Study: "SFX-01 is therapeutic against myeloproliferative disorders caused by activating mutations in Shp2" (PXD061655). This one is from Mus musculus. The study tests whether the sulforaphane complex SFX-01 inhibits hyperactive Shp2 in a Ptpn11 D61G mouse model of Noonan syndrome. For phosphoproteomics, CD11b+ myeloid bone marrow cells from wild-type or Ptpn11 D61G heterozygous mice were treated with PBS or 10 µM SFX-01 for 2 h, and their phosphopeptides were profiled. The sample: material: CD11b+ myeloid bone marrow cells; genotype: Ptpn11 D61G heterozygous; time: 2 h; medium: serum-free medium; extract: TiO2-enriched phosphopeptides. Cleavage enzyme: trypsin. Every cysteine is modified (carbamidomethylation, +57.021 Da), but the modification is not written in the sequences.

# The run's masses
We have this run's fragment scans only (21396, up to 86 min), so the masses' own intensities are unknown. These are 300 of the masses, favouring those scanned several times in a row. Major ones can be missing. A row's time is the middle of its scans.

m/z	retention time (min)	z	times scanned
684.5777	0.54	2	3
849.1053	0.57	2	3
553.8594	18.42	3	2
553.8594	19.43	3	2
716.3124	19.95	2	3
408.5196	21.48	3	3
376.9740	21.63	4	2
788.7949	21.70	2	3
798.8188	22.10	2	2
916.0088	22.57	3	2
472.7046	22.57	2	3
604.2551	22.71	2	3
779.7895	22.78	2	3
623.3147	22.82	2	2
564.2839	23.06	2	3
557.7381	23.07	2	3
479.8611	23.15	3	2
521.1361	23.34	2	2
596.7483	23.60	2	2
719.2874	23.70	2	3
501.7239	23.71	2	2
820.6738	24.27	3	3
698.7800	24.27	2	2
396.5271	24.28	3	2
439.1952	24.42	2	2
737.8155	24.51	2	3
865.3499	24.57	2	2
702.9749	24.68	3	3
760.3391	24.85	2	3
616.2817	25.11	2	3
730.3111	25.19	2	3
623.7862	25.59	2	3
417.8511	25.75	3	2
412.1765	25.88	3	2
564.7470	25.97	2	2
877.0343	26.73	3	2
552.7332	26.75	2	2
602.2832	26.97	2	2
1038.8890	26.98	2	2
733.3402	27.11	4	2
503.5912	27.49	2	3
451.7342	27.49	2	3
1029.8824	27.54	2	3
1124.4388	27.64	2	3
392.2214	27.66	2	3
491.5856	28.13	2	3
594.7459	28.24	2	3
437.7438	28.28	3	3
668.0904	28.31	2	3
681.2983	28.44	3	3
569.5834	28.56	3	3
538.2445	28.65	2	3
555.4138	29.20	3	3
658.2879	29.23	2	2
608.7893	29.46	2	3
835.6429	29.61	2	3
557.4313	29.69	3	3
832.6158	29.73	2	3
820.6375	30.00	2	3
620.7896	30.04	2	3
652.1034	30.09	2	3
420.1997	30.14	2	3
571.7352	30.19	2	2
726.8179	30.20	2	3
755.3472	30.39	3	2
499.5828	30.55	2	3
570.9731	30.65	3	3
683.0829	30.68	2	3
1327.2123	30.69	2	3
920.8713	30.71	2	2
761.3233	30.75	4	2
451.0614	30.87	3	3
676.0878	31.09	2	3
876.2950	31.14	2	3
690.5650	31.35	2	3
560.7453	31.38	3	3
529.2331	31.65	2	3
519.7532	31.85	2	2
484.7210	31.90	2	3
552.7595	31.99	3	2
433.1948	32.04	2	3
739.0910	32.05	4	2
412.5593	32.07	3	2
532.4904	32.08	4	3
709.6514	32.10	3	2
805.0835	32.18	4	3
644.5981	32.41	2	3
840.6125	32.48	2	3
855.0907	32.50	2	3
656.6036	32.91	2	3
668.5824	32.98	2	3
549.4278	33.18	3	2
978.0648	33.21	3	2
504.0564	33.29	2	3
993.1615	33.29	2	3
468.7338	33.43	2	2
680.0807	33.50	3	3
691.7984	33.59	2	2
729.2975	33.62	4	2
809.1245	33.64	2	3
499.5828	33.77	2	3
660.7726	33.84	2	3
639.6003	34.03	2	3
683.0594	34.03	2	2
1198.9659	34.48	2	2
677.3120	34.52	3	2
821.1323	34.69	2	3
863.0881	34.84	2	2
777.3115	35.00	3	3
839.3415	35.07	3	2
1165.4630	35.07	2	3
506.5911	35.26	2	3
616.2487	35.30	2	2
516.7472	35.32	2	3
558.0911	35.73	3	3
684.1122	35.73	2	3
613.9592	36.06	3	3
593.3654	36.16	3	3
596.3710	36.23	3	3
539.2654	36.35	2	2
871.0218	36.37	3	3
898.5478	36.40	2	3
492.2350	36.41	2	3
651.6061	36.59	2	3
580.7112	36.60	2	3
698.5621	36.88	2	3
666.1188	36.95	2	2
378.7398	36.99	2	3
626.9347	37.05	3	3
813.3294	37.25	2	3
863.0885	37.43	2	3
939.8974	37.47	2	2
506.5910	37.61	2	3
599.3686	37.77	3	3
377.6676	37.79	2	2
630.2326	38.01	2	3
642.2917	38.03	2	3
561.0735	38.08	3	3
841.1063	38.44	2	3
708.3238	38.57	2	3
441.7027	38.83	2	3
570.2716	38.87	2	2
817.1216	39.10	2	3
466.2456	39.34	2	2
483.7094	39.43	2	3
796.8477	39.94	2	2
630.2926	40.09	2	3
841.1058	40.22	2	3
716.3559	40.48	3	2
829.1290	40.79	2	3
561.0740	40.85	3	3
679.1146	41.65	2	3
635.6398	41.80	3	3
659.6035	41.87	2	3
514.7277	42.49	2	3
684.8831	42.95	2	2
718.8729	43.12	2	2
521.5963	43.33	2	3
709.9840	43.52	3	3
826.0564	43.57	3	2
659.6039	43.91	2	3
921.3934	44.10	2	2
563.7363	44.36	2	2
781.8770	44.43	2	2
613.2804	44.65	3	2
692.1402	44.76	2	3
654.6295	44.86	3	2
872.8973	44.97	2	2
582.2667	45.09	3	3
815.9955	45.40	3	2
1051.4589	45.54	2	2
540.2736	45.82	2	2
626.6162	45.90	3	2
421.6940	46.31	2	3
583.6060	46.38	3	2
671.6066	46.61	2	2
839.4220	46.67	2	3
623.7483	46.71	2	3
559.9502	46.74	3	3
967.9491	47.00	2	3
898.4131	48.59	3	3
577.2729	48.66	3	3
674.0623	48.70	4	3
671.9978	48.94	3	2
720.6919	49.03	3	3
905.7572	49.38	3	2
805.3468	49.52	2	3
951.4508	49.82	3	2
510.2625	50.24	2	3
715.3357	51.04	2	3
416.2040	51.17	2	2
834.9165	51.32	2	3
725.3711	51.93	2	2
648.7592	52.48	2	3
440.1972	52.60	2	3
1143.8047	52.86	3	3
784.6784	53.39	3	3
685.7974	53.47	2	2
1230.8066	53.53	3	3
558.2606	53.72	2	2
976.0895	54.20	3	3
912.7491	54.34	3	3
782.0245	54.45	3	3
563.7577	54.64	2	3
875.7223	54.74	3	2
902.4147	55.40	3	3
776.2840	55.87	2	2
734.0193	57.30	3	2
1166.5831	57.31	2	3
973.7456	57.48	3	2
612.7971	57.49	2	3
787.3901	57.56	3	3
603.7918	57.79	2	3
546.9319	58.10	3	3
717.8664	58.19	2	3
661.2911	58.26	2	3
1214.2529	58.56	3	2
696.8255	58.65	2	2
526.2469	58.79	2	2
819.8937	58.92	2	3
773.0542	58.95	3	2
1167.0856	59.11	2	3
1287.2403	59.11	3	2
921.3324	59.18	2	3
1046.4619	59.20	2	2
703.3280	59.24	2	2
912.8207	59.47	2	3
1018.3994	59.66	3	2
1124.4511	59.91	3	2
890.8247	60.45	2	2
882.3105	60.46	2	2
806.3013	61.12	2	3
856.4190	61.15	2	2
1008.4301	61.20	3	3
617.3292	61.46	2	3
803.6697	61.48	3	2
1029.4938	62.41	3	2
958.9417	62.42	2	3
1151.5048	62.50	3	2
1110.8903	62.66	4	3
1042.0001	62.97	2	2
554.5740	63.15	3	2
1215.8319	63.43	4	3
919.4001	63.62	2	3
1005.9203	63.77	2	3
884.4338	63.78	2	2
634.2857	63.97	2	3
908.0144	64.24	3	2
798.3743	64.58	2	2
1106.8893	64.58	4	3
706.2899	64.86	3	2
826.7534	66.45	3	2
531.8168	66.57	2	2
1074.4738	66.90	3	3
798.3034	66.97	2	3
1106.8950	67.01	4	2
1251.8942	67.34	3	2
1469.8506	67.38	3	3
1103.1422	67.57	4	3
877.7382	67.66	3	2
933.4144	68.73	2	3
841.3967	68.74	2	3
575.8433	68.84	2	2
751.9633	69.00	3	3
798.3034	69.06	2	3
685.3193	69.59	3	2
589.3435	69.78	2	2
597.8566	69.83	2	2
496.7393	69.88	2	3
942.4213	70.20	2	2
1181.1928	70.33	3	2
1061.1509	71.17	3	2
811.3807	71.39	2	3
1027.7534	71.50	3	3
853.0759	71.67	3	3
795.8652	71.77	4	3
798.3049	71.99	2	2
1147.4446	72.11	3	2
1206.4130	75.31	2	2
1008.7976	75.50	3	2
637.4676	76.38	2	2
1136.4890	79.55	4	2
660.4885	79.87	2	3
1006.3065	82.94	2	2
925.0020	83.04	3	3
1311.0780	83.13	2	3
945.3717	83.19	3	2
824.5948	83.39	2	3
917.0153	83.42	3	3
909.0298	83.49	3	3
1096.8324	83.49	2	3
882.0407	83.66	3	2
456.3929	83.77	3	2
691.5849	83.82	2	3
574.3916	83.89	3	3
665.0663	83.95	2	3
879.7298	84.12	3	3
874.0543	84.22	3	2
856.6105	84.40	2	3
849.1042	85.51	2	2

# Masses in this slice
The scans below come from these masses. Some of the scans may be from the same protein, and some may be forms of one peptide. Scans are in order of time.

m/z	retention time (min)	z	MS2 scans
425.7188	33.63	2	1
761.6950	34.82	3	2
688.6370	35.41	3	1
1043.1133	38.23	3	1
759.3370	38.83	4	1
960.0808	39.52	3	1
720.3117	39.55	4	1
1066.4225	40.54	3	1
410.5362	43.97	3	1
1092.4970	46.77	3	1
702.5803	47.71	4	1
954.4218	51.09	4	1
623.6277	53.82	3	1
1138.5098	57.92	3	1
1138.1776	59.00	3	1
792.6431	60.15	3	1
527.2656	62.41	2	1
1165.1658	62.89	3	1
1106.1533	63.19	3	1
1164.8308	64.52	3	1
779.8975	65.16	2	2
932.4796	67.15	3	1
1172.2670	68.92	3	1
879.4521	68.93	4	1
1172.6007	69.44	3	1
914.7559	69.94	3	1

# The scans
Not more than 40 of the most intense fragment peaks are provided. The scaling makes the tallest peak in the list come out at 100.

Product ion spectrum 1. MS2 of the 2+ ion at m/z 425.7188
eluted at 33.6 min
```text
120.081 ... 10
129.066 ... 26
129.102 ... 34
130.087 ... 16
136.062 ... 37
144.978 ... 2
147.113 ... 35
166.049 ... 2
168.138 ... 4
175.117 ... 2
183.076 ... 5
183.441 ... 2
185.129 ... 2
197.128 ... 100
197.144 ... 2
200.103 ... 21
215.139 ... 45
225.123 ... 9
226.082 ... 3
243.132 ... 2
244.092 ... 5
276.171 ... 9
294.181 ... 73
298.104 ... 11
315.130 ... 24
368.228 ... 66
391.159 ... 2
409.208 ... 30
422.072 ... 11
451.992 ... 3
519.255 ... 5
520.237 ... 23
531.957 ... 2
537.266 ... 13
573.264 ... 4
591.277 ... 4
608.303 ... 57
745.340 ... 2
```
Likeliest peptide: EIAQDFK (0.90)
Protein: Histone H3.3 (H3-3a, P84244) (or a close relative)
Explained peaks:
mz,ion
120.081,imm F
129.102,y1-H2O+
130.087,y1-NH3+
147.113,y1+
185.129,IA internal
200.103,AQ internal
215.139,a2+
225.123,b2-H2O+
243.132,b2+
244.092,QD internal
276.171,y2-H2O+
294.181,y2+
315.130,AQD internal
391.159,QDF internal
409.208,y3+
519.255,y4-H2O+
520.237,y4-NH3+
537.266,y4+
591.277,y5-NH3+
608.303,y5+

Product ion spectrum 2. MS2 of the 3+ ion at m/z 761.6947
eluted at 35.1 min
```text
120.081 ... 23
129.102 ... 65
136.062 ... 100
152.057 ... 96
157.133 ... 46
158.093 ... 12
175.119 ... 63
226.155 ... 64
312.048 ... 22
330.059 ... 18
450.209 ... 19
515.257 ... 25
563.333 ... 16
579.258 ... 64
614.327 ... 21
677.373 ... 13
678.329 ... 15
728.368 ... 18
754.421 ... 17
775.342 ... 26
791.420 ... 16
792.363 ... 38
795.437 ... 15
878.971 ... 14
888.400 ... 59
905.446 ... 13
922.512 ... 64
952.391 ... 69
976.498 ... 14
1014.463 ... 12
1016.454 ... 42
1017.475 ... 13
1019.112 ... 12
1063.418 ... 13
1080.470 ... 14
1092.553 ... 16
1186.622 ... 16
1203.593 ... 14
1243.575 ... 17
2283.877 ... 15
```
Likeliest peptide: unidentified

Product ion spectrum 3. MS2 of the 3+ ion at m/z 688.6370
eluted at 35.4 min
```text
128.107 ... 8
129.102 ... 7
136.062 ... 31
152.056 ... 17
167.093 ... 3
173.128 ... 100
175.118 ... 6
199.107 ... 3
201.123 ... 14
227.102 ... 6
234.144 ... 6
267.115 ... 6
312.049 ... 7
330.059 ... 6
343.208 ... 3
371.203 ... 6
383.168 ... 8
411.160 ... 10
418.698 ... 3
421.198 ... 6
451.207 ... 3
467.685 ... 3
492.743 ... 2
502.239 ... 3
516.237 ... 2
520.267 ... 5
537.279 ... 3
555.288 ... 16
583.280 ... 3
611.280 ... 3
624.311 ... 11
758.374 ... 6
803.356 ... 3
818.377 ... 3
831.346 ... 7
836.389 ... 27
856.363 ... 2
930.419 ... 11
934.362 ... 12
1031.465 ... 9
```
Likeliest peptide: SISEGHPWHVPDS(+79.97)PSHSK (0.90)
Protein: Nesprin-2 (Syne2, Q6ZWQ0)
Explained peaks:
mz,ion
129.102,y1-H2O+
173.128,a2+
201.123,b2+
234.144,y2+
371.203,y3+
411.160,SEGH internal
418.698,y8-H3PO4++
421.198,HPW internal
467.685,y8++
516.237,b9++
520.267,PWHV internal
537.279,y5-H2O+
555.288,y5+
583.280,a6+
611.280,b6+
624.311,y6-H3PO4+
836.389,y8-H3PO4+
934.362,y8+
1031.465,b9+

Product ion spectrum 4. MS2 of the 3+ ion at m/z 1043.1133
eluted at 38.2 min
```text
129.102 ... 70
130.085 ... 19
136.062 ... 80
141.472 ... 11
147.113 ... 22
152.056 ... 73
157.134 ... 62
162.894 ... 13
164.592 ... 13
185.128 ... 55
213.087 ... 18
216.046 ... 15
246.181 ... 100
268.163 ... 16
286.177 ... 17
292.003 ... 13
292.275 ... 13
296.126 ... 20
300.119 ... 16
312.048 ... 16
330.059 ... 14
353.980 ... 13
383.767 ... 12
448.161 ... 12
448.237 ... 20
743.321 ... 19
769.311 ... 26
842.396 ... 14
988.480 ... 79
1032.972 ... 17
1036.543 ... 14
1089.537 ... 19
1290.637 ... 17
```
Likeliest peptide: ALTPDSASSGANPES(+79.97)QEDAETPAKEDSDVK at M+1 (0.20); or ALTPDSAS(+79.97)SGANPESQEDAETPAKEDSDVK at M+1 (0.10); or ALTPDS(+79.97)ASSGANPESQEDAETPAKEDSDVK at M+1 (0.10); or ALTPDSASS(+79.97)GANPESQEDAETPAKEDSDVK at M+1 (0.10)
The doubt is over which residue is modified.
Protein: Pleckstrin homology domain-containing family O member 2 (Plekho2, Q8K124), if the peptide is right
Explained peaks for the leading candidate:
mz,ion
129.102,y1-H2O+
130.085,y1-NH3+
147.113,y1+
157.134,a2+
185.128,b2+
213.087,PD internal
246.181,y2+
268.163,b3-H2O+
286.177,b3+
300.119,PDS internal
448.237,y4+
988.480,y9+
1089.537,y10+

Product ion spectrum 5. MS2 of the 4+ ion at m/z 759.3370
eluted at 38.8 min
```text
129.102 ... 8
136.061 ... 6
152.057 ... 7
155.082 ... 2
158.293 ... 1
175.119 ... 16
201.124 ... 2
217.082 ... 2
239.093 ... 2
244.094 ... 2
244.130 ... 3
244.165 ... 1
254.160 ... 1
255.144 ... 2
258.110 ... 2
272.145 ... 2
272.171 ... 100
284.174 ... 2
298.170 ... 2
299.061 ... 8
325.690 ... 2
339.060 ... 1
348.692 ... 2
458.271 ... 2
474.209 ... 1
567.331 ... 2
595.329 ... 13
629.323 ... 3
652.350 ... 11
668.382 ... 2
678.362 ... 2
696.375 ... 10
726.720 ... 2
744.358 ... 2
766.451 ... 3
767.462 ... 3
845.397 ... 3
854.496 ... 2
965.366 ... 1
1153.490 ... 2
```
Likeliest peptide: RLTSHTPGLDDEKEAS(+79.97)ENETDIEDPR (0.85)
Protein: Nesprin-2 (Syne2, Q6ZWQ0)
Explained peaks:
mz,ion
155.082,PG internal
175.119,y1+
217.082,TD internal
244.094,EN internal
254.160,y2-H2O+
255.144,y2-NH3+
272.171,y2+
298.170,b5++
348.692,b6++
458.271,b4+
567.331,a5+
595.329,b5+
629.323,y5+
668.382,a6+
678.362,b6-H2O+
696.375,b6+
744.358,y6+
845.397,y7+

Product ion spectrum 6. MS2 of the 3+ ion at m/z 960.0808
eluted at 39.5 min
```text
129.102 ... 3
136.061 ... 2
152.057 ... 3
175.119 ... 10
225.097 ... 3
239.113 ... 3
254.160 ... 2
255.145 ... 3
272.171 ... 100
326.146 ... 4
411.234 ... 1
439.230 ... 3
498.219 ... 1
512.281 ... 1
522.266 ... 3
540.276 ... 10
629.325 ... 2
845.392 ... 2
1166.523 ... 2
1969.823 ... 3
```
Relative to scan 5, this peptide measures about 156.10 Da lighter. The peaks in common include that scan's y1+, y2+, y5+ and y7+. Shifted by that mass: that scan's b5+ to 439.230 (b4+ here), b6+ to 540.276 (b5+ here).
Likeliest peptide: LTSHTPGLDDEKEAS(+79.97)ENETDIEDPR (0.85)
Protein: Nesprin-2 (Syne2, Q6ZWQ0)
Explained peaks:
mz,ion
175.119,y1+
225.097,SH internal
239.113,HT internal
254.160,y2-H2O+
255.145,y2-NH3+
272.171,y2+
326.146,TSH internal
411.234,a4+
439.230,b4+
498.219,PGLDD internal
512.281,a5+
522.266,b5-H2O+
540.276,b5+
629.325,y5+
845.392,y7+
1166.523,b11+

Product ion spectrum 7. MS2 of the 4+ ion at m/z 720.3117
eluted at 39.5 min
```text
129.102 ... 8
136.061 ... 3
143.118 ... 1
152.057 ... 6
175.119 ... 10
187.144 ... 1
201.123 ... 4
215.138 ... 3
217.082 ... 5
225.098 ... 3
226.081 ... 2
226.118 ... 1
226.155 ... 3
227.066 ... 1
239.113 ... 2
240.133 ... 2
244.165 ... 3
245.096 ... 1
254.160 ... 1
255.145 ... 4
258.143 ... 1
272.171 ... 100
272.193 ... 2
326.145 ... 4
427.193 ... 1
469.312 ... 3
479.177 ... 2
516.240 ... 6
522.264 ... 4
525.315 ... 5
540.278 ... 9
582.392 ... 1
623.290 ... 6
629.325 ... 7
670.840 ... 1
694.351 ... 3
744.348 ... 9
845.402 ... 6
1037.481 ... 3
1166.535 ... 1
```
The same neutral mass as scan 6, at another charge and at about the same time. Shared peaks include that scan's b5+, b11+, y1+, y2+, y5+ and y7+.
Likeliest peptide: LTSHTPGLDDEKEAS(+79.97)ENETDIEDPR (0.90)
Protein: Nesprin-2 (Syne2, Q6ZWQ0)
Explained peaks:
mz,ion
175.119,y1+
187.144,a2+
215.138,b2+
217.082,TD internal
225.098,SH internal
239.113,HT internal
240.133,EK-H2O internal
254.160,y2-H2O+
255.145,y2-NH3+
258.143,EK internal
272.171,y2+
326.145,TSH internal
427.193,TSHT internal
516.240,y4+
522.264,b5-H2O+
540.278,b5+
629.325,y5+
694.351,b7+
744.348,y6+
845.402,y7+
1037.481,b10+
1166.535,b11+

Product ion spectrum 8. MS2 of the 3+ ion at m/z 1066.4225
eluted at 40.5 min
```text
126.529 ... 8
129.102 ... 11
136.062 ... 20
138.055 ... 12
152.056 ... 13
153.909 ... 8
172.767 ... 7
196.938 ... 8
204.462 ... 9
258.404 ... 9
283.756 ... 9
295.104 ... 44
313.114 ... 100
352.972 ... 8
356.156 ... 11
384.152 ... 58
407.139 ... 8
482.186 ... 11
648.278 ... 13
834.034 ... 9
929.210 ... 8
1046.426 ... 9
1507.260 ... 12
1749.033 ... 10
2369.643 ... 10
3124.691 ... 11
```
Likeliest peptide: (-17.03)-QSNASS(+79.97)DVEVEEKETNVS(+79.97)KEDTDQEEK (0.15); or (-17.03)-QSNASSDVEVEEKETNVS(+79.97)KEDT(+79.97)DQEEK (0.10); or (-17.03)-QSNASSDVEVEEKET(+79.97)NVS(+79.97)KEDTDQEEK (0.05); or (-17.03)-QSNASS(+79.97)DVEVEEKETNVSKEDT(+79.97)DQEEK (0.05)
The doubt is over which residue is modified.
Protein: PC4 and SFRS1-interacting protein (Psip1, Q99JF8), if the peptide is right
Explained peaks for the leading candidate:
mz,ion
129.102,y1-H2O+
295.104,b3-H2O+
313.114,b3+
356.156,a4+
384.152,b4+
648.278,y5+

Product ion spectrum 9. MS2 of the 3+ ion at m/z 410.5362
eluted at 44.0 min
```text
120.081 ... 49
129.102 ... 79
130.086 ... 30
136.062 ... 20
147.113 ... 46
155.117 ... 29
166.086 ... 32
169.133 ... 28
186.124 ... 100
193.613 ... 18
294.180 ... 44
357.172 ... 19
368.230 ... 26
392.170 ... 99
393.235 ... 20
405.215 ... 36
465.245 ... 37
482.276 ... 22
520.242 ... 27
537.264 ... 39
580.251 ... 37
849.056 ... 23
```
Likeliest peptide: KGS(+79.97)LNINEFK (0.99)
Protein: Protein S100-A13 (S100a13, P97352)
Explained peaks:
mz,ion
120.081,imm F
129.102,y1-H2O+
130.086,y1-NH3+
147.113,y1+
186.124,b2+
294.180,y2+
368.230,b4-H3PO4+
405.215,y3-H2O+
482.276,b5-H3PO4+
520.242,y4-NH3+
537.264,y4+
580.251,b5+

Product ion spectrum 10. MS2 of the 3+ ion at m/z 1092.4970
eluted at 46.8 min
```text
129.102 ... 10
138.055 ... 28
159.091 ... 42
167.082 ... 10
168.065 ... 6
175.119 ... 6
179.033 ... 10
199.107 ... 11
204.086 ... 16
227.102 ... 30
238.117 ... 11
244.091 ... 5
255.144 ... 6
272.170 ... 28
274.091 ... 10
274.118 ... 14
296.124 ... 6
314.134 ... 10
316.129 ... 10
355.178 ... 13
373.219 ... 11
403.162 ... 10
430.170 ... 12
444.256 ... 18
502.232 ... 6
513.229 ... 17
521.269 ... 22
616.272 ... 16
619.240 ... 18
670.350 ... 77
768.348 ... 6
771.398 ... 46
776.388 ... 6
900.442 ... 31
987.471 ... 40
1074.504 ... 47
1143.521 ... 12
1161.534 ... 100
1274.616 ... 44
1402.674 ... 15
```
Likeliest peptide: VSWENPS(+79.97)PEKPSAPESAQLSSSETPEATPR (0.60); or VSWENPSPEKPS(+79.97)APESAQLSSSETPEATPR (0.20); or VSWENPSPEKPSAPES(+79.97)AQLSSSETPEATPR (0.10)
The doubt is over which residue is modified.
Protein: Pleckstrin homology domain-containing family O member 2 (Plekho2, Q8K124)
Explained peaks for the leading candidate:
mz,ion
159.091,imm W
175.119,y1+
199.107,TP internal
227.102,PE internal
244.091,EN internal
255.144,y2-NH3+
272.170,y2+
274.118,SW internal
296.124,PES-H2O internal
314.134,PES internal
316.129,WE internal
355.178,b3-H2O+
373.219,y3+
403.162,SWE internal
430.170,WEN internal
444.256,y4+
502.232,b4+
513.229,PESAQ internal
616.272,b5+
670.350,y6+
771.398,y7+
900.442,y8+
987.471,y9+
1074.504,y10+
1143.521,y11-H2O+
1161.534,y11+
1274.616,y12+
1402.674,y13+

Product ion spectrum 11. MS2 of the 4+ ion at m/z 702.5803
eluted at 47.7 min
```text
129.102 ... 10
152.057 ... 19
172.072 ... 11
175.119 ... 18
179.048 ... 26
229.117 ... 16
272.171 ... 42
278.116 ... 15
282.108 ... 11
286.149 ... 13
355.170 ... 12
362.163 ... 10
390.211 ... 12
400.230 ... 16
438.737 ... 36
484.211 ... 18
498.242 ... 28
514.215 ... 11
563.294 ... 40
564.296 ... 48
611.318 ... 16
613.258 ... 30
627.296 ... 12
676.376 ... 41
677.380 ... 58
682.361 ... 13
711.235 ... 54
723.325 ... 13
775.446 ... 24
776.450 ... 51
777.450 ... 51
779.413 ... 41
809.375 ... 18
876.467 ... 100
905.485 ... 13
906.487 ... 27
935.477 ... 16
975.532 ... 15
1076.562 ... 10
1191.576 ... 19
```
Likeliest peptide: RES(+79.97)EEPTSPQSLCHLVPPALGHER at M+1 (0.90)
Protein: Nesprin-2 (Syne2, Q6ZWQ0)
Explained peaks:
mz,ion
175.119,y1+
286.149,b2+
355.170,b3-H3PO4+
390.211,y7++
438.737,y8++
484.211,b4-H3PO4+
498.242,y4+
611.318,y5+
613.258,b5-H3PO4+
682.361,y6+
711.235,b5+
723.325,PQSLCH internal
779.413,y7+
876.467,y8+
975.532,y9+

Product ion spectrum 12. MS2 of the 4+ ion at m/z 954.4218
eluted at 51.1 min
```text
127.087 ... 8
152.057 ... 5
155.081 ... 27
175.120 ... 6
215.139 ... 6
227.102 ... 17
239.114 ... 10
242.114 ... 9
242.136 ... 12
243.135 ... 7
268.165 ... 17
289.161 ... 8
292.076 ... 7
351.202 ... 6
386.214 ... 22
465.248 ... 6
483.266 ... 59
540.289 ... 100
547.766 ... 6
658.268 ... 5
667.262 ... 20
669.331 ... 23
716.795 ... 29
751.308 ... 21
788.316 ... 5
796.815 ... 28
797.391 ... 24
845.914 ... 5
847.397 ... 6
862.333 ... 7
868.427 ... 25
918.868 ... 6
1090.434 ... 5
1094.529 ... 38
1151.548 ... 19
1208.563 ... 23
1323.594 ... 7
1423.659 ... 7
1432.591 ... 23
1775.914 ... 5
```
Likeliest peptide: HTGTAEHLY(+79.97)ENVCMLEASPGLTNGGPEAQEGPPGGR at M+1 (0.95)
Protein: Docking protein 3 (Dok3, Q9QZK7)
Explained peaks:
mz,ion
127.087,PG-CO internal
155.081,PG internal
175.120,y1+
215.139,LT internal
227.102,PE internal
239.114,b2+
242.114,SPG internal
242.136,y5++
243.135,LE internal
268.165,PGL internal
289.161,y3+
292.076,CM internal
386.214,y4+
483.266,y5+
540.289,y6+
547.766,y11++
658.268,b11-H2O++
667.262,b11++
669.331,y7+
716.795,b12++
796.815,b13++
797.391,y8+
845.914,y18++
847.397,b8+
862.333,b14++
868.427,y9+
918.868,b15++
1090.434,b9+
1094.529,y11+
1151.548,y12+
1208.563,y13+
1423.659,y15+
1432.591,b12+

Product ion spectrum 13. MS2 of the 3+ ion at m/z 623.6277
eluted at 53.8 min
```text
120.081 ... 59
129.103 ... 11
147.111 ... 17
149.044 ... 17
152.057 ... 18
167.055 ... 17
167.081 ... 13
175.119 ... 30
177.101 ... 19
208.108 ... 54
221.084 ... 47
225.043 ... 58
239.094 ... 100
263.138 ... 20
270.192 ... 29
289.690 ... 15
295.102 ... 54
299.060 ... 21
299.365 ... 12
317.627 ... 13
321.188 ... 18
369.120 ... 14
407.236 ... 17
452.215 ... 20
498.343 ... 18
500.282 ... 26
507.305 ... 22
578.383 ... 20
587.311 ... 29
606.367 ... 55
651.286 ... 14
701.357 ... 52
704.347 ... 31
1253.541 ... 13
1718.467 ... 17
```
Likeliest peptide: RIPS(+79.97)AVSS(+79.97)PLNSPLDR (0.75); or RIPS(+79.97)AVS(+79.97)SPLNSPLDR (0.15)
The doubt is over which residue is modified.
Protein: Nuclear pore complex protein Nup153 (Nup153, E9Q3G8)
Explained peaks for the leading candidate:
mz,ion
175.119,y1+
270.192,b2+
500.282,y4+
507.305,b5-H3PO4+
587.311,y5+
606.367,b6-H3PO4+
701.357,y6+
704.347,b6+

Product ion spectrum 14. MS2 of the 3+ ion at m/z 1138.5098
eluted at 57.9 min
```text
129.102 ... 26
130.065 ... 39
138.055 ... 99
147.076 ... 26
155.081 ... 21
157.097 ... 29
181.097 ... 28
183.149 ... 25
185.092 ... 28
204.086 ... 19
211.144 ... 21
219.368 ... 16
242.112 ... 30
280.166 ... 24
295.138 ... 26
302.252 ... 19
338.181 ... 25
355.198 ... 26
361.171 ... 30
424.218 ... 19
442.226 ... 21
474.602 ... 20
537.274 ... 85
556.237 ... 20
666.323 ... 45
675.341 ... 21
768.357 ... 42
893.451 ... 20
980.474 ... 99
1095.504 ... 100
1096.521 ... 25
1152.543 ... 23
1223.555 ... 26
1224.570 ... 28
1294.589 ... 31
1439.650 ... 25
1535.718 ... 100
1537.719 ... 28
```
Likeliest peptide: SPLGSPIYHNT(+79.97)EDLSWPGSAQDSNLEAQYR at M+1 (0.30); or SPLGSPIYHNTEDLS(+79.97)WPGSAQDSNLEAQYR at M+1 (0.30); or SPLGS(+79.97)PIYHNTEDLSWPGSAQDSNLEAQYR at M+1 (0.15); or SPLGSPIY(+79.97)HNTEDLSWPGSAQDSNLEAQYR at M+1 (0.10)
The doubt is over which residue is modified.
Protein: Docking protein 3 (Dok3, Q9QZK7)
Explained peaks for the leading candidate:
mz,ion
155.081,PG internal
157.097,a2+
183.149,PL-CO internal
185.092,b2+
211.144,PL internal
242.112,GSP internal
280.166,b3-H2O+
338.181,y2+
355.198,b4+
424.218,b5-H2O+
442.226,b5+
537.274,y4+
556.237,PGSAQD internal
666.323,y5+
768.357,y14++
893.451,y7+
980.474,y8+
1095.504,y9+
1223.555,y10+
1294.589,y11+
1535.718,y14+

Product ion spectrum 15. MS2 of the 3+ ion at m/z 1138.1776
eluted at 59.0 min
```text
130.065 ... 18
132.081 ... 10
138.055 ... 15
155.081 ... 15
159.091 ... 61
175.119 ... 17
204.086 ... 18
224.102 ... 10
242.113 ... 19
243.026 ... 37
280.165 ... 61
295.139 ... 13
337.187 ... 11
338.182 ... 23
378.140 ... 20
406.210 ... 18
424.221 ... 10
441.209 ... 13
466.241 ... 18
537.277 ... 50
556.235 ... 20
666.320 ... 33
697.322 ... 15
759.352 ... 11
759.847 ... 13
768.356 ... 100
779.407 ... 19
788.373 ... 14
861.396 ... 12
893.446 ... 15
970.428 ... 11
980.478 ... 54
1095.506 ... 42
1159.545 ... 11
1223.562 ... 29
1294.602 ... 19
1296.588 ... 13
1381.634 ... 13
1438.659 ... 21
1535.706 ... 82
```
Likeliest peptide: S(+79.97)PLGSPIYHNTEDLSWPGSAQDSNLEAQYR (0.90); or SPLGS(+79.97)PIYHNTEDLSWPGSAQDSNLEAQYR (0.05)
The doubt is over which residue is modified.
Protein: Docking protein 3 (Dok3, Q9QZK7)
Explained peaks for the leading candidate:
mz,ion
155.081,PG internal
159.091,imm W
175.119,y1+
224.102,GSP-H2O internal
242.113,GSP internal
280.165,b3-H3PO4+
337.187,b4-H3PO4+
338.182,y2+
378.140,b3+
424.221,b5-H3PO4+
441.209,PGSAQ internal
466.241,y3+
537.277,y4+
556.235,PGSAQD internal
666.320,y5+
697.322,b13-H3PO4++
759.352,y14-H2O++
759.847,y14-NH3++
768.356,y14++
779.407,y6+
861.396,y15++
893.446,y7+
980.478,y8+
1095.506,y9+
1223.562,y10+
1294.602,y11+
1381.634,y12+
1438.659,y13+
1535.706,y14+

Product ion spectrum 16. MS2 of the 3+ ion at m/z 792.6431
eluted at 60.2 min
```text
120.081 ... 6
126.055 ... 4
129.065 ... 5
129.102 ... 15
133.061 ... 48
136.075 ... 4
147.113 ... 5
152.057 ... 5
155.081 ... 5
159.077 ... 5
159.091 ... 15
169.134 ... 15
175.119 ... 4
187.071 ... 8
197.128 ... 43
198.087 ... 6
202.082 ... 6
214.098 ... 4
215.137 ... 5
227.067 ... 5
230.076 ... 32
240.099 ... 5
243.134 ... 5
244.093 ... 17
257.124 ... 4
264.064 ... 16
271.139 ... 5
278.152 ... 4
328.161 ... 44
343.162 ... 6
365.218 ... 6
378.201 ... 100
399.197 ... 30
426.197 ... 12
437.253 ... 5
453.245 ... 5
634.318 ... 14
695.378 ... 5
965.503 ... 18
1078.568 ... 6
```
Likeliest peptide: none found

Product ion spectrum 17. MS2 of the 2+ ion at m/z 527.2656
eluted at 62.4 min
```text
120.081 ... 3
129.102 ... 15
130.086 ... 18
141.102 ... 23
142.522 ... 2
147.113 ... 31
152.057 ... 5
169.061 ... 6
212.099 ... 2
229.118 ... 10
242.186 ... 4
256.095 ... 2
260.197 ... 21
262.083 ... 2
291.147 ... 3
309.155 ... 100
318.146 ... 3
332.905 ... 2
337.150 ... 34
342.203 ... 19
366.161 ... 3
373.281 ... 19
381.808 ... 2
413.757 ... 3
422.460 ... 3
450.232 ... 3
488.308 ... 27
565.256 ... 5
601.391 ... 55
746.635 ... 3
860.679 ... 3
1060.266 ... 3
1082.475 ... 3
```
Likeliest peptide: EGS(+79.97)VLDILK (0.99)
Protein: Nuclear pore complex protein Nup153 (Nup153, E9Q3G8)
Explained peaks:
mz,ion
129.102,y1-H2O+
130.086,y1-NH3+
147.113,y1+
169.061,b2-H2O+
229.118,LD internal
242.186,y2-H2O+
256.095,b3-H3PO4+
260.197,y2+
342.203,LDI internal
373.281,y3+
413.757,y8-H3PO4++
488.308,y4+
601.391,y5+

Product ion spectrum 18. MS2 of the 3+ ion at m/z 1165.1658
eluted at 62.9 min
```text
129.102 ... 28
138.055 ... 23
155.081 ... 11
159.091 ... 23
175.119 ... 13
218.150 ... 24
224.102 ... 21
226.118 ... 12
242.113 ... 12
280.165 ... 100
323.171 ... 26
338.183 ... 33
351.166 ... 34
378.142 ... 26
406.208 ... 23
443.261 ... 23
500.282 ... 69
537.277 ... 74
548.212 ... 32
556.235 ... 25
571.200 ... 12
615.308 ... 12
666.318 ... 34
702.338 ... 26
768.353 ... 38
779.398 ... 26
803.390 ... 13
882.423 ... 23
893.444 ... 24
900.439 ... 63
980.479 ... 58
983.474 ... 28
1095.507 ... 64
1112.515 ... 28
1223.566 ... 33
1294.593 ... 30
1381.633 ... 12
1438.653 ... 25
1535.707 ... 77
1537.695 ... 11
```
Likeliest peptide: S(+79.97)PLGS(+79.97)PIYHNTEDLSWPGSAQDSNLEAQYR at M+1 (0.55); or S(+79.97)PLGSPIYHNTEDLS(+79.97)WPGSAQDSNLEAQYR at M+1 (0.15); or S(+79.97)PLGSPIYHNT(+79.97)EDLSWPGSAQDSNLEAQYR at M+1 (0.10)
The doubt is over which residue is modified.
Protein: Docking protein 3 (Dok3, Q9QZK7), if the peptide is right
Explained peaks for the leading candidate:
mz,ion
155.081,PG internal
159.091,imm W
175.119,y1+
224.102,PGS-H2O internal
242.113,PGS internal
280.165,b3-H3PO4+
338.183,y2+
378.142,b3+
537.277,y4+
556.235,PGSAQD internal
666.318,y5+
768.353,y14++
779.398,y6+
893.444,y7+
980.479,y8+
1095.507,y9+
1223.566,y10+
1294.593,y11+
1381.633,y12+
1438.653,y13+
1535.707,y14+

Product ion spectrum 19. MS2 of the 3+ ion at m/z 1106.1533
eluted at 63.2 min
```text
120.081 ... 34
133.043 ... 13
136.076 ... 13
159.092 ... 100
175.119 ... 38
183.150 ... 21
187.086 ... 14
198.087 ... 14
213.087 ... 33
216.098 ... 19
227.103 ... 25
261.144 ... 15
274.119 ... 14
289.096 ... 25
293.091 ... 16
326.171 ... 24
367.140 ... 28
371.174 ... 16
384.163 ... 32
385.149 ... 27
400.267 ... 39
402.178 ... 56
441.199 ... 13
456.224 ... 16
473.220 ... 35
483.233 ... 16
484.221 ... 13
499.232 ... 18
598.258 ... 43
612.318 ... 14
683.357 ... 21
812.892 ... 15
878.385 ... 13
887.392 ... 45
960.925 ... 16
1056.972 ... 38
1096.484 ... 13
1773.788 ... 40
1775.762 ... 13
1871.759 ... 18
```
Likeliest peptide: QSWVDPICQLAFPGTGECSSGSGQAES(+79.97)PKR (0.55)
Protein: Docking protein 3 (Dok3, Q9QZK7), if the peptide is right
Explained peaks:
mz,ion
120.081,imm F
133.043,imm C(cam)
159.092,imm W
175.119,y1+
198.087,b2-H2O+
213.087,DP internal
216.098,b2+
274.119,SW internal
289.096,CQ internal
326.171,DPI internal
371.174,PIC internal
384.163,b3-H2O+
385.149,b3-NH3+
400.267,y3+
402.178,b3+
473.220,CQLA internal
483.233,b4-H2O+
484.221,b4-NH3+
499.232,PICQ internal
598.258,b5-H2O+
612.318,PICQL internal
683.357,PICQLA internal
878.385,y7-NH3+
887.392,y18-H3PO4++
960.925,y19-H3PO4++
1096.484,y10+
1773.788,y18-H3PO4+
1871.759,y18+

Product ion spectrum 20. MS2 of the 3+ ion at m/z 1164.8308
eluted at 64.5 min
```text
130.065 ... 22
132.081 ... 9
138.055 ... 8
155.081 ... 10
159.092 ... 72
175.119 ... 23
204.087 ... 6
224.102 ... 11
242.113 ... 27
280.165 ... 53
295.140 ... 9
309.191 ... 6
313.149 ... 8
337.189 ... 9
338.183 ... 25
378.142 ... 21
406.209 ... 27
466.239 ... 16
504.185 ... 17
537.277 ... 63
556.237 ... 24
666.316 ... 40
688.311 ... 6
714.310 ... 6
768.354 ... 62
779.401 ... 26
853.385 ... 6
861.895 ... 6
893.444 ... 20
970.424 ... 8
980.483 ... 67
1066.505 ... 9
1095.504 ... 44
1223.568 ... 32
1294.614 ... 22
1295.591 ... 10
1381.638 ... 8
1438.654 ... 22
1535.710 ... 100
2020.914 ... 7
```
Against scan 15, the neutral mass is about 79.96 Da heavier. Recurring here: that scan's y8+, y9+, y10+, y11+, y12+, y13+, y14+ and y14++.
Likeliest peptide: S(+79.97)PLGS(+79.97)PIYHNTEDLSWPGSAQDSNLEAQYR (0.80); or S(+79.97)PLGSPIYHNTEDLS(+79.97)WPGSAQDSNLEAQYR (0.10); or S(+79.97)PLGSPIYHNT(+79.97)EDLSWPGSAQDSNLEAQYR (0.05)
The doubt is over which residue is modified.
Protein: Docking protein 3 (Dok3, Q9QZK7)
Explained peaks for the leading candidate:
mz,ion
155.081,PG internal
159.092,imm W
175.119,y1+
224.102,PGS-H2O internal
242.113,PGS internal
280.165,b3-H3PO4+
313.149,PGSA internal
337.189,b4-H3PO4+
338.183,y2+
378.142,b3+
466.239,y3+
504.185,b5-H3PO4+
537.277,y4+
556.237,PGSAQD internal
666.316,y5+
714.310,b7-H3PO4+
768.354,y14++
779.401,y6+
893.444,y7+
980.483,y8+
1095.504,y9+
1223.568,y10+
1294.614,y11+
1381.638,y12+
1438.654,y13+
1535.710,y14+

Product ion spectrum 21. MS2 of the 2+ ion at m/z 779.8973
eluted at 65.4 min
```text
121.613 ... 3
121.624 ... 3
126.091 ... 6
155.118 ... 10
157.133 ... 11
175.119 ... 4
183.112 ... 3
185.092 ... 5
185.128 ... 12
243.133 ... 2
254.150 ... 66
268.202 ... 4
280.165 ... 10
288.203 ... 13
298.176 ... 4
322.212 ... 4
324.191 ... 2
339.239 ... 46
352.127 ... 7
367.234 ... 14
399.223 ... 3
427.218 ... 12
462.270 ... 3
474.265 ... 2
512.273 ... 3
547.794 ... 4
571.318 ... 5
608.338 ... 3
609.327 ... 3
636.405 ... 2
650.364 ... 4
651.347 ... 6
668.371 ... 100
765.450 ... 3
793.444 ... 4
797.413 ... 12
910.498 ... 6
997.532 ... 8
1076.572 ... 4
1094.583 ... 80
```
Likeliest peptide: ALS(+79.97)LPSLEPPGELR (0.99)
Protein: Docking protein 3 (Dok3, Q9QZK7)
Explained peaks:
mz,ion
157.133,a2+
175.119,y1+
185.092,PS internal
185.128,b2+
243.133,LE internal
254.150,b3-H3PO4+
280.165,LPS-H2O internal
288.203,y2+
298.176,LPS internal
352.127,b3+
367.234,b4-H3PO4+
427.218,PSLE internal
474.265,y4+
547.794,y10++
571.318,y5+
650.364,y6-H2O+
651.347,y6-NH3+
668.371,y6+
793.444,b8-H3PO4+
797.413,y7+
910.498,y8+
997.532,y9+
1076.572,y10-H2O+
1094.583,y10+

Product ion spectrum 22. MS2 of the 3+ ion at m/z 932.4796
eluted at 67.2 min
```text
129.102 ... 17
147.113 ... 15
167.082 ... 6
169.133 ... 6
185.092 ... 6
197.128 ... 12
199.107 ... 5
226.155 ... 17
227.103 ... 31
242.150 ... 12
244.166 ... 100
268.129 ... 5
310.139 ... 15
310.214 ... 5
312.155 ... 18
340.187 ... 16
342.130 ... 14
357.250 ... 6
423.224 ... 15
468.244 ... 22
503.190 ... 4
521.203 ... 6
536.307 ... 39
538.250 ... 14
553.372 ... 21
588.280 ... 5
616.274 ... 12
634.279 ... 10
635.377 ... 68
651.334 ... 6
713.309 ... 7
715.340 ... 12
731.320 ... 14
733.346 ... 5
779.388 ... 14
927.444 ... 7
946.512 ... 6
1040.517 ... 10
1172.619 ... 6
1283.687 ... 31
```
Likeliest peptide: T(+79.97)PELIVPVDPELQPSTSTEQPVIPK at M+1 (0.90)
Protein: Mediator of DNA damage checkpoint protein 1 (Mdc1, Q5PSV9)
Explained peaks:
mz,ion
129.102,y1-H2O+
147.113,y1+
167.082,PS-H2O internal
169.133,VP-CO internal
185.092,PS internal
197.128,VP internal
199.107,PE-CO internal
226.155,y2-H2O+
227.103,PE internal
242.150,LQ internal
244.166,y2+
310.139,b3-H3PO4+
310.214,IVP internal
312.155,PVD internal
340.187,PEL internal
342.130,DPE internal
357.250,y3+
423.224,b4-H3PO4+
468.244,PELQ internal
503.190,b4-H2O+
521.203,b4+
536.307,b5-H3PO4+
538.250,PVDPE internal
553.372,y5+
616.274,b5-H2O+
634.279,b5+
635.377,b6-H3PO4+
651.334,PVDPEL internal
715.340,b6-H2O+
733.346,b6+
1172.619,b11-H3PO4+
1283.687,y12+

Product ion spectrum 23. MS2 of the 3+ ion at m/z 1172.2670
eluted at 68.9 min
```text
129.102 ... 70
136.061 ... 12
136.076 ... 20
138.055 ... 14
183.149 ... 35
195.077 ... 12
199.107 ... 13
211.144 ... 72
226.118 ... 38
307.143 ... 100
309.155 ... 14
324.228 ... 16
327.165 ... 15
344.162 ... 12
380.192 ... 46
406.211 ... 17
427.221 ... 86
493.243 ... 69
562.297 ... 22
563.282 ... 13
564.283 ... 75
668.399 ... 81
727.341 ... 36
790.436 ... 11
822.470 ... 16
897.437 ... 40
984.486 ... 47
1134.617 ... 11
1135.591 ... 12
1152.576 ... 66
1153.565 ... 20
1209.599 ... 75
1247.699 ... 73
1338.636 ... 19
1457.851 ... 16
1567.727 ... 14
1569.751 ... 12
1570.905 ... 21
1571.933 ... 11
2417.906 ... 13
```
Likeliest peptide: KLPLTDPGPQSLPLLLS(+79.97)PTQEGPASGLYASVCK (0.95)
Protein: Docking protein 3 (Dok3, Q9QZK7)
Explained peaks:
mz,ion
129.102,y1-H2O+
136.076,imm Y
183.149,LP-CO internal
199.107,PT internal
211.144,LP internal
226.118,PQ internal
307.143,y2+
309.155,PTQ-H2O internal
324.228,LPL internal
327.165,PTQ internal
380.192,PGPQ internal
406.211,y3+
427.221,PLTD internal
493.243,y4+
564.283,y5+
668.399,b6+
727.341,y6+
822.470,b8+
897.437,y8+
984.486,y9+
1134.617,b11+
1152.576,y11+
1209.599,y12+
1247.699,b12+
1338.636,y13+
1457.851,b14+
1567.727,y15+
1570.905,b15+

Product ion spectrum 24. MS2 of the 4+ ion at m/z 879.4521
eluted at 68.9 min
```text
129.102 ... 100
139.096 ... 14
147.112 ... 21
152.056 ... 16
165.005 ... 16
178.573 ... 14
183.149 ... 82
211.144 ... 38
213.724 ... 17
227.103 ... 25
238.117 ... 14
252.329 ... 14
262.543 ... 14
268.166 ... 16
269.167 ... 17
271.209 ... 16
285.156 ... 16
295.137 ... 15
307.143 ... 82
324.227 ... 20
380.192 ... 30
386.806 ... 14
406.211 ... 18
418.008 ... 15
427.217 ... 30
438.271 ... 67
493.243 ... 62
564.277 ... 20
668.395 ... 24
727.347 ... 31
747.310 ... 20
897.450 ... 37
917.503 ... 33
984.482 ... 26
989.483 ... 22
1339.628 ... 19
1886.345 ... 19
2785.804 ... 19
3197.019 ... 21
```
The same neutral mass as scan 23, in a different charge state and at about the same time. A modification may sit on another residue here, which would move the fragments between the two sites. Shared peaks include scan 23's b6+, y2+, y3+, y4+, y5+, y6+, y8+ and y9+.
Likeliest peptide: KLPLTDPGPQS(+79.97)LPLLLSPTQEGPASGLYASVCK (0.50); or KLPLTDPGPQSLPLLLS(+79.97)PTQEGPASGLYASVCK (0.35)
The doubt is over which residue is modified.
Protein: Docking protein 3 (Dok3, Q9QZK7)
Explained peaks for the leading candidate:
mz,ion
129.102,y1-H2O+
147.112,y1+
238.117,y4-H2O++
307.143,y2+
324.227,LPL internal
380.192,PGPQ internal
406.211,y3+
427.217,PLTD internal
493.243,y4+
564.277,y5+
668.395,b6+
727.347,y6+
897.450,y8+
917.503,b17-NH3++
984.482,y9+
989.483,y19++

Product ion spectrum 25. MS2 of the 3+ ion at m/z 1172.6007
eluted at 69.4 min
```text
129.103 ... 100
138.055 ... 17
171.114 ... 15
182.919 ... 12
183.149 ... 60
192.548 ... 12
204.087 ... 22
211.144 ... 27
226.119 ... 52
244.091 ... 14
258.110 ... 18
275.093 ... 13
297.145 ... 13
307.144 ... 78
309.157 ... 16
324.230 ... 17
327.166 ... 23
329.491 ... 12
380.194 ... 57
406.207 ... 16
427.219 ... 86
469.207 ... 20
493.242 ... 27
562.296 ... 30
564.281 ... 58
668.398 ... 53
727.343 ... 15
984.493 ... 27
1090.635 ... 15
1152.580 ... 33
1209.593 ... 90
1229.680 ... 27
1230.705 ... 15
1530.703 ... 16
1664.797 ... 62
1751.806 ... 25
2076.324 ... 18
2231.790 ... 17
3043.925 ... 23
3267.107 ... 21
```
Likeliest peptide: KLPLTDPGPQS(+79.97)LPLLLSPTQEGPASGLYASVCK at M+1 (0.80); or KLPLTDPGPQSLPLLLS(+79.97)PTQEGPASGLYASVCK at M+1 (0.10)
The doubt is over which residue is modified.
Protein: Docking protein 3 (Dok3, Q9QZK7)
Explained peaks for the leading candidate:
mz,ion
129.103,y1-H2O+
171.114,GL internal
183.149,LP-CO internal
211.144,LP internal
226.119,PQ internal
258.110,QE internal
307.144,y2+
309.157,PTQ-H2O internal
324.230,LPL internal
327.166,PTQ internal
380.194,PGPQ internal
406.207,y3+
427.219,PLTD internal
493.242,y4+
564.281,y5+
668.398,b6+
727.343,y6+
984.493,y9+
1152.580,y11+
1209.593,y12+
1229.680,b12-H3PO4+
1664.797,y16+
1751.806,y17+

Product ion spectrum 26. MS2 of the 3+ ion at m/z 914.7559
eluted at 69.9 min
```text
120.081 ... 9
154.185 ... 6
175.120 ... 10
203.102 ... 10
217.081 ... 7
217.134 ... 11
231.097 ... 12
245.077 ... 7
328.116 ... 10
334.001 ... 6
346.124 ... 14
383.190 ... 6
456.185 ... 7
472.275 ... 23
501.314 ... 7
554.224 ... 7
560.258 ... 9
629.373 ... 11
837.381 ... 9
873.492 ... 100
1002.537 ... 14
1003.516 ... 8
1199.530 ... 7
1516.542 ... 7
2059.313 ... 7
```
Likeliest peptide: TEDTLQMDVQS(+79.97)PSNLEPFQNVLR at M+1 (0.70); or TEDTLQMDVQSPS(+79.97)NLEPFQNVLR at M+1 (0.15)
The doubt is over which residue is modified.
Protein: Nesprin-2 (Syne2, Q6ZWQ0)
Explained peaks for the leading candidate:
mz,ion
120.081,imm F
175.120,y1+
203.102,a2+
217.081,DT internal
231.097,b2+
245.077,ED internal
328.116,b3-H2O+
346.124,b3+
501.314,y4+
560.258,b5+
629.373,y5+
873.492,y7+
1002.537,y8+

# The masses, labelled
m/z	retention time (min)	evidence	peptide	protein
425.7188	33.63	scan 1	EIAQDFK	H3-3a (or a close relative)
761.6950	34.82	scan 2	no label	-
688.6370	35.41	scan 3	SISEGHPWHVPDS(+79.97)PSHSK	Syne2
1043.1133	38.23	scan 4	ALTPDSASSGANPES(+79.97)QEDAETPAKEDSDVK at M+1 (only a guess)	Plekho2, if the peptide is right
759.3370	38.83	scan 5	RLTSHTPGLDDEKEAS(+79.97)ENETDIEDPR	Syne2
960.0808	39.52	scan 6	LTSHTPGLDDEKEAS(+79.97)ENETDIEDPR	Syne2
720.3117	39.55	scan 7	LTSHTPGLDDEKEAS(+79.97)ENETDIEDPR	Syne2
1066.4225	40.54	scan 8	(-17.03)-QSNASS(+79.97)DVEVEEKETNVS(+79.97)KEDTDQEEK (only a guess)	Psip1, if the peptide is right
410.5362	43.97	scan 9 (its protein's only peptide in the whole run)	KGS(+79.97)LNINEFK	S100a13 (rests on one peptide)
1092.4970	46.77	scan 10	VSWENPS(+79.97)PEKPSAPESAQLSSSETPEATPR (site uncertain)	Plekho2
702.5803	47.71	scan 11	RES(+79.97)EEPTSPQSLCHLVPPALGHER at M+1	Syne2
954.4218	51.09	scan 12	HTGTAEHLY(+79.97)ENVCMLEASPGLTNGGPEAQEGPPGGR at M+1	Dok3
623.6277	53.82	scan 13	RIPS(+79.97)AVSS(+79.97)PLNSPLDR (site uncertain)	Nup153
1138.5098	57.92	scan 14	SPLGSPIYHNT(+79.97)EDLSWPGSAQDSNLEAQYR at M+1 (site uncertain)	Dok3
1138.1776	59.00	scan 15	S(+79.97)PLGSPIYHNTEDLSWPGSAQDSNLEAQYR (site uncertain)	Dok3
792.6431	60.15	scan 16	no label	-
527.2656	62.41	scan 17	EGS(+79.97)VLDILK	Nup153
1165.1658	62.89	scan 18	S(+79.97)PLGS(+79.97)PIYHNTEDLSWPGSAQDSNLEAQYR at M+1 (uncertain)	Dok3, if the peptide is right
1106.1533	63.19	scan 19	QSWVDPICQLAFPGTGECSSGSGQAES(+79.97)PKR (uncertain)	Dok3, if the peptide is right
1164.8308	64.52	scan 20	S(+79.97)PLGS(+79.97)PIYHNTEDLSWPGSAQDSNLEAQYR (site uncertain)	Dok3
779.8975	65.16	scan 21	ALS(+79.97)LPSLEPPGELR	Dok3
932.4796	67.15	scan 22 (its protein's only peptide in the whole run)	T(+79.97)PELIVPVDPELQPSTSTEQPVIPK at M+1	Mdc1 (rests on one peptide)
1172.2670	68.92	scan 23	KLPLTDPGPQSLPLLLS(+79.97)PTQEGPASGLYASVCK	Dok3
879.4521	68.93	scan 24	KLPLTDPGPQS(+79.97)LPLLLSPTQEGPASGLYASVCK (site uncertain)	Dok3
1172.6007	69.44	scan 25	KLPLTDPGPQS(+79.97)LPLLLSPTQEGPASGLYASVCK at M+1 (site uncertain)	Dok3
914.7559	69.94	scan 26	TEDTLQMDVQS(+79.97)PSNLEPFQNVLR at M+1 (site uncertain)	Syne2

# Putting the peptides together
- Scans 3, 5, 6, 7, 11 and 26: 5 peptides of Nesprin-2 (Syne2, Q6ZWQ0). These scans cover residues 783-805, 6333-6358, 6369-6392 and 6436-6453 of its 6874 residues.
- Scans 12, 14, 15, 20, 21, 23, 24 and 25: 4 peptides of Docking protein 3 (Dok3, Q9QZK7). These scans cover residues 272-285, 298-330 and 335-400 of its 444 residues. Scans 18 and 19 may belong here too.
- Scans 13 and 17: 2 peptides of Nuclear pore complex protein Nup153 (Nup153, E9Q3G8). These scans cover residues 328-343 and 601-609 of its 1462 residues.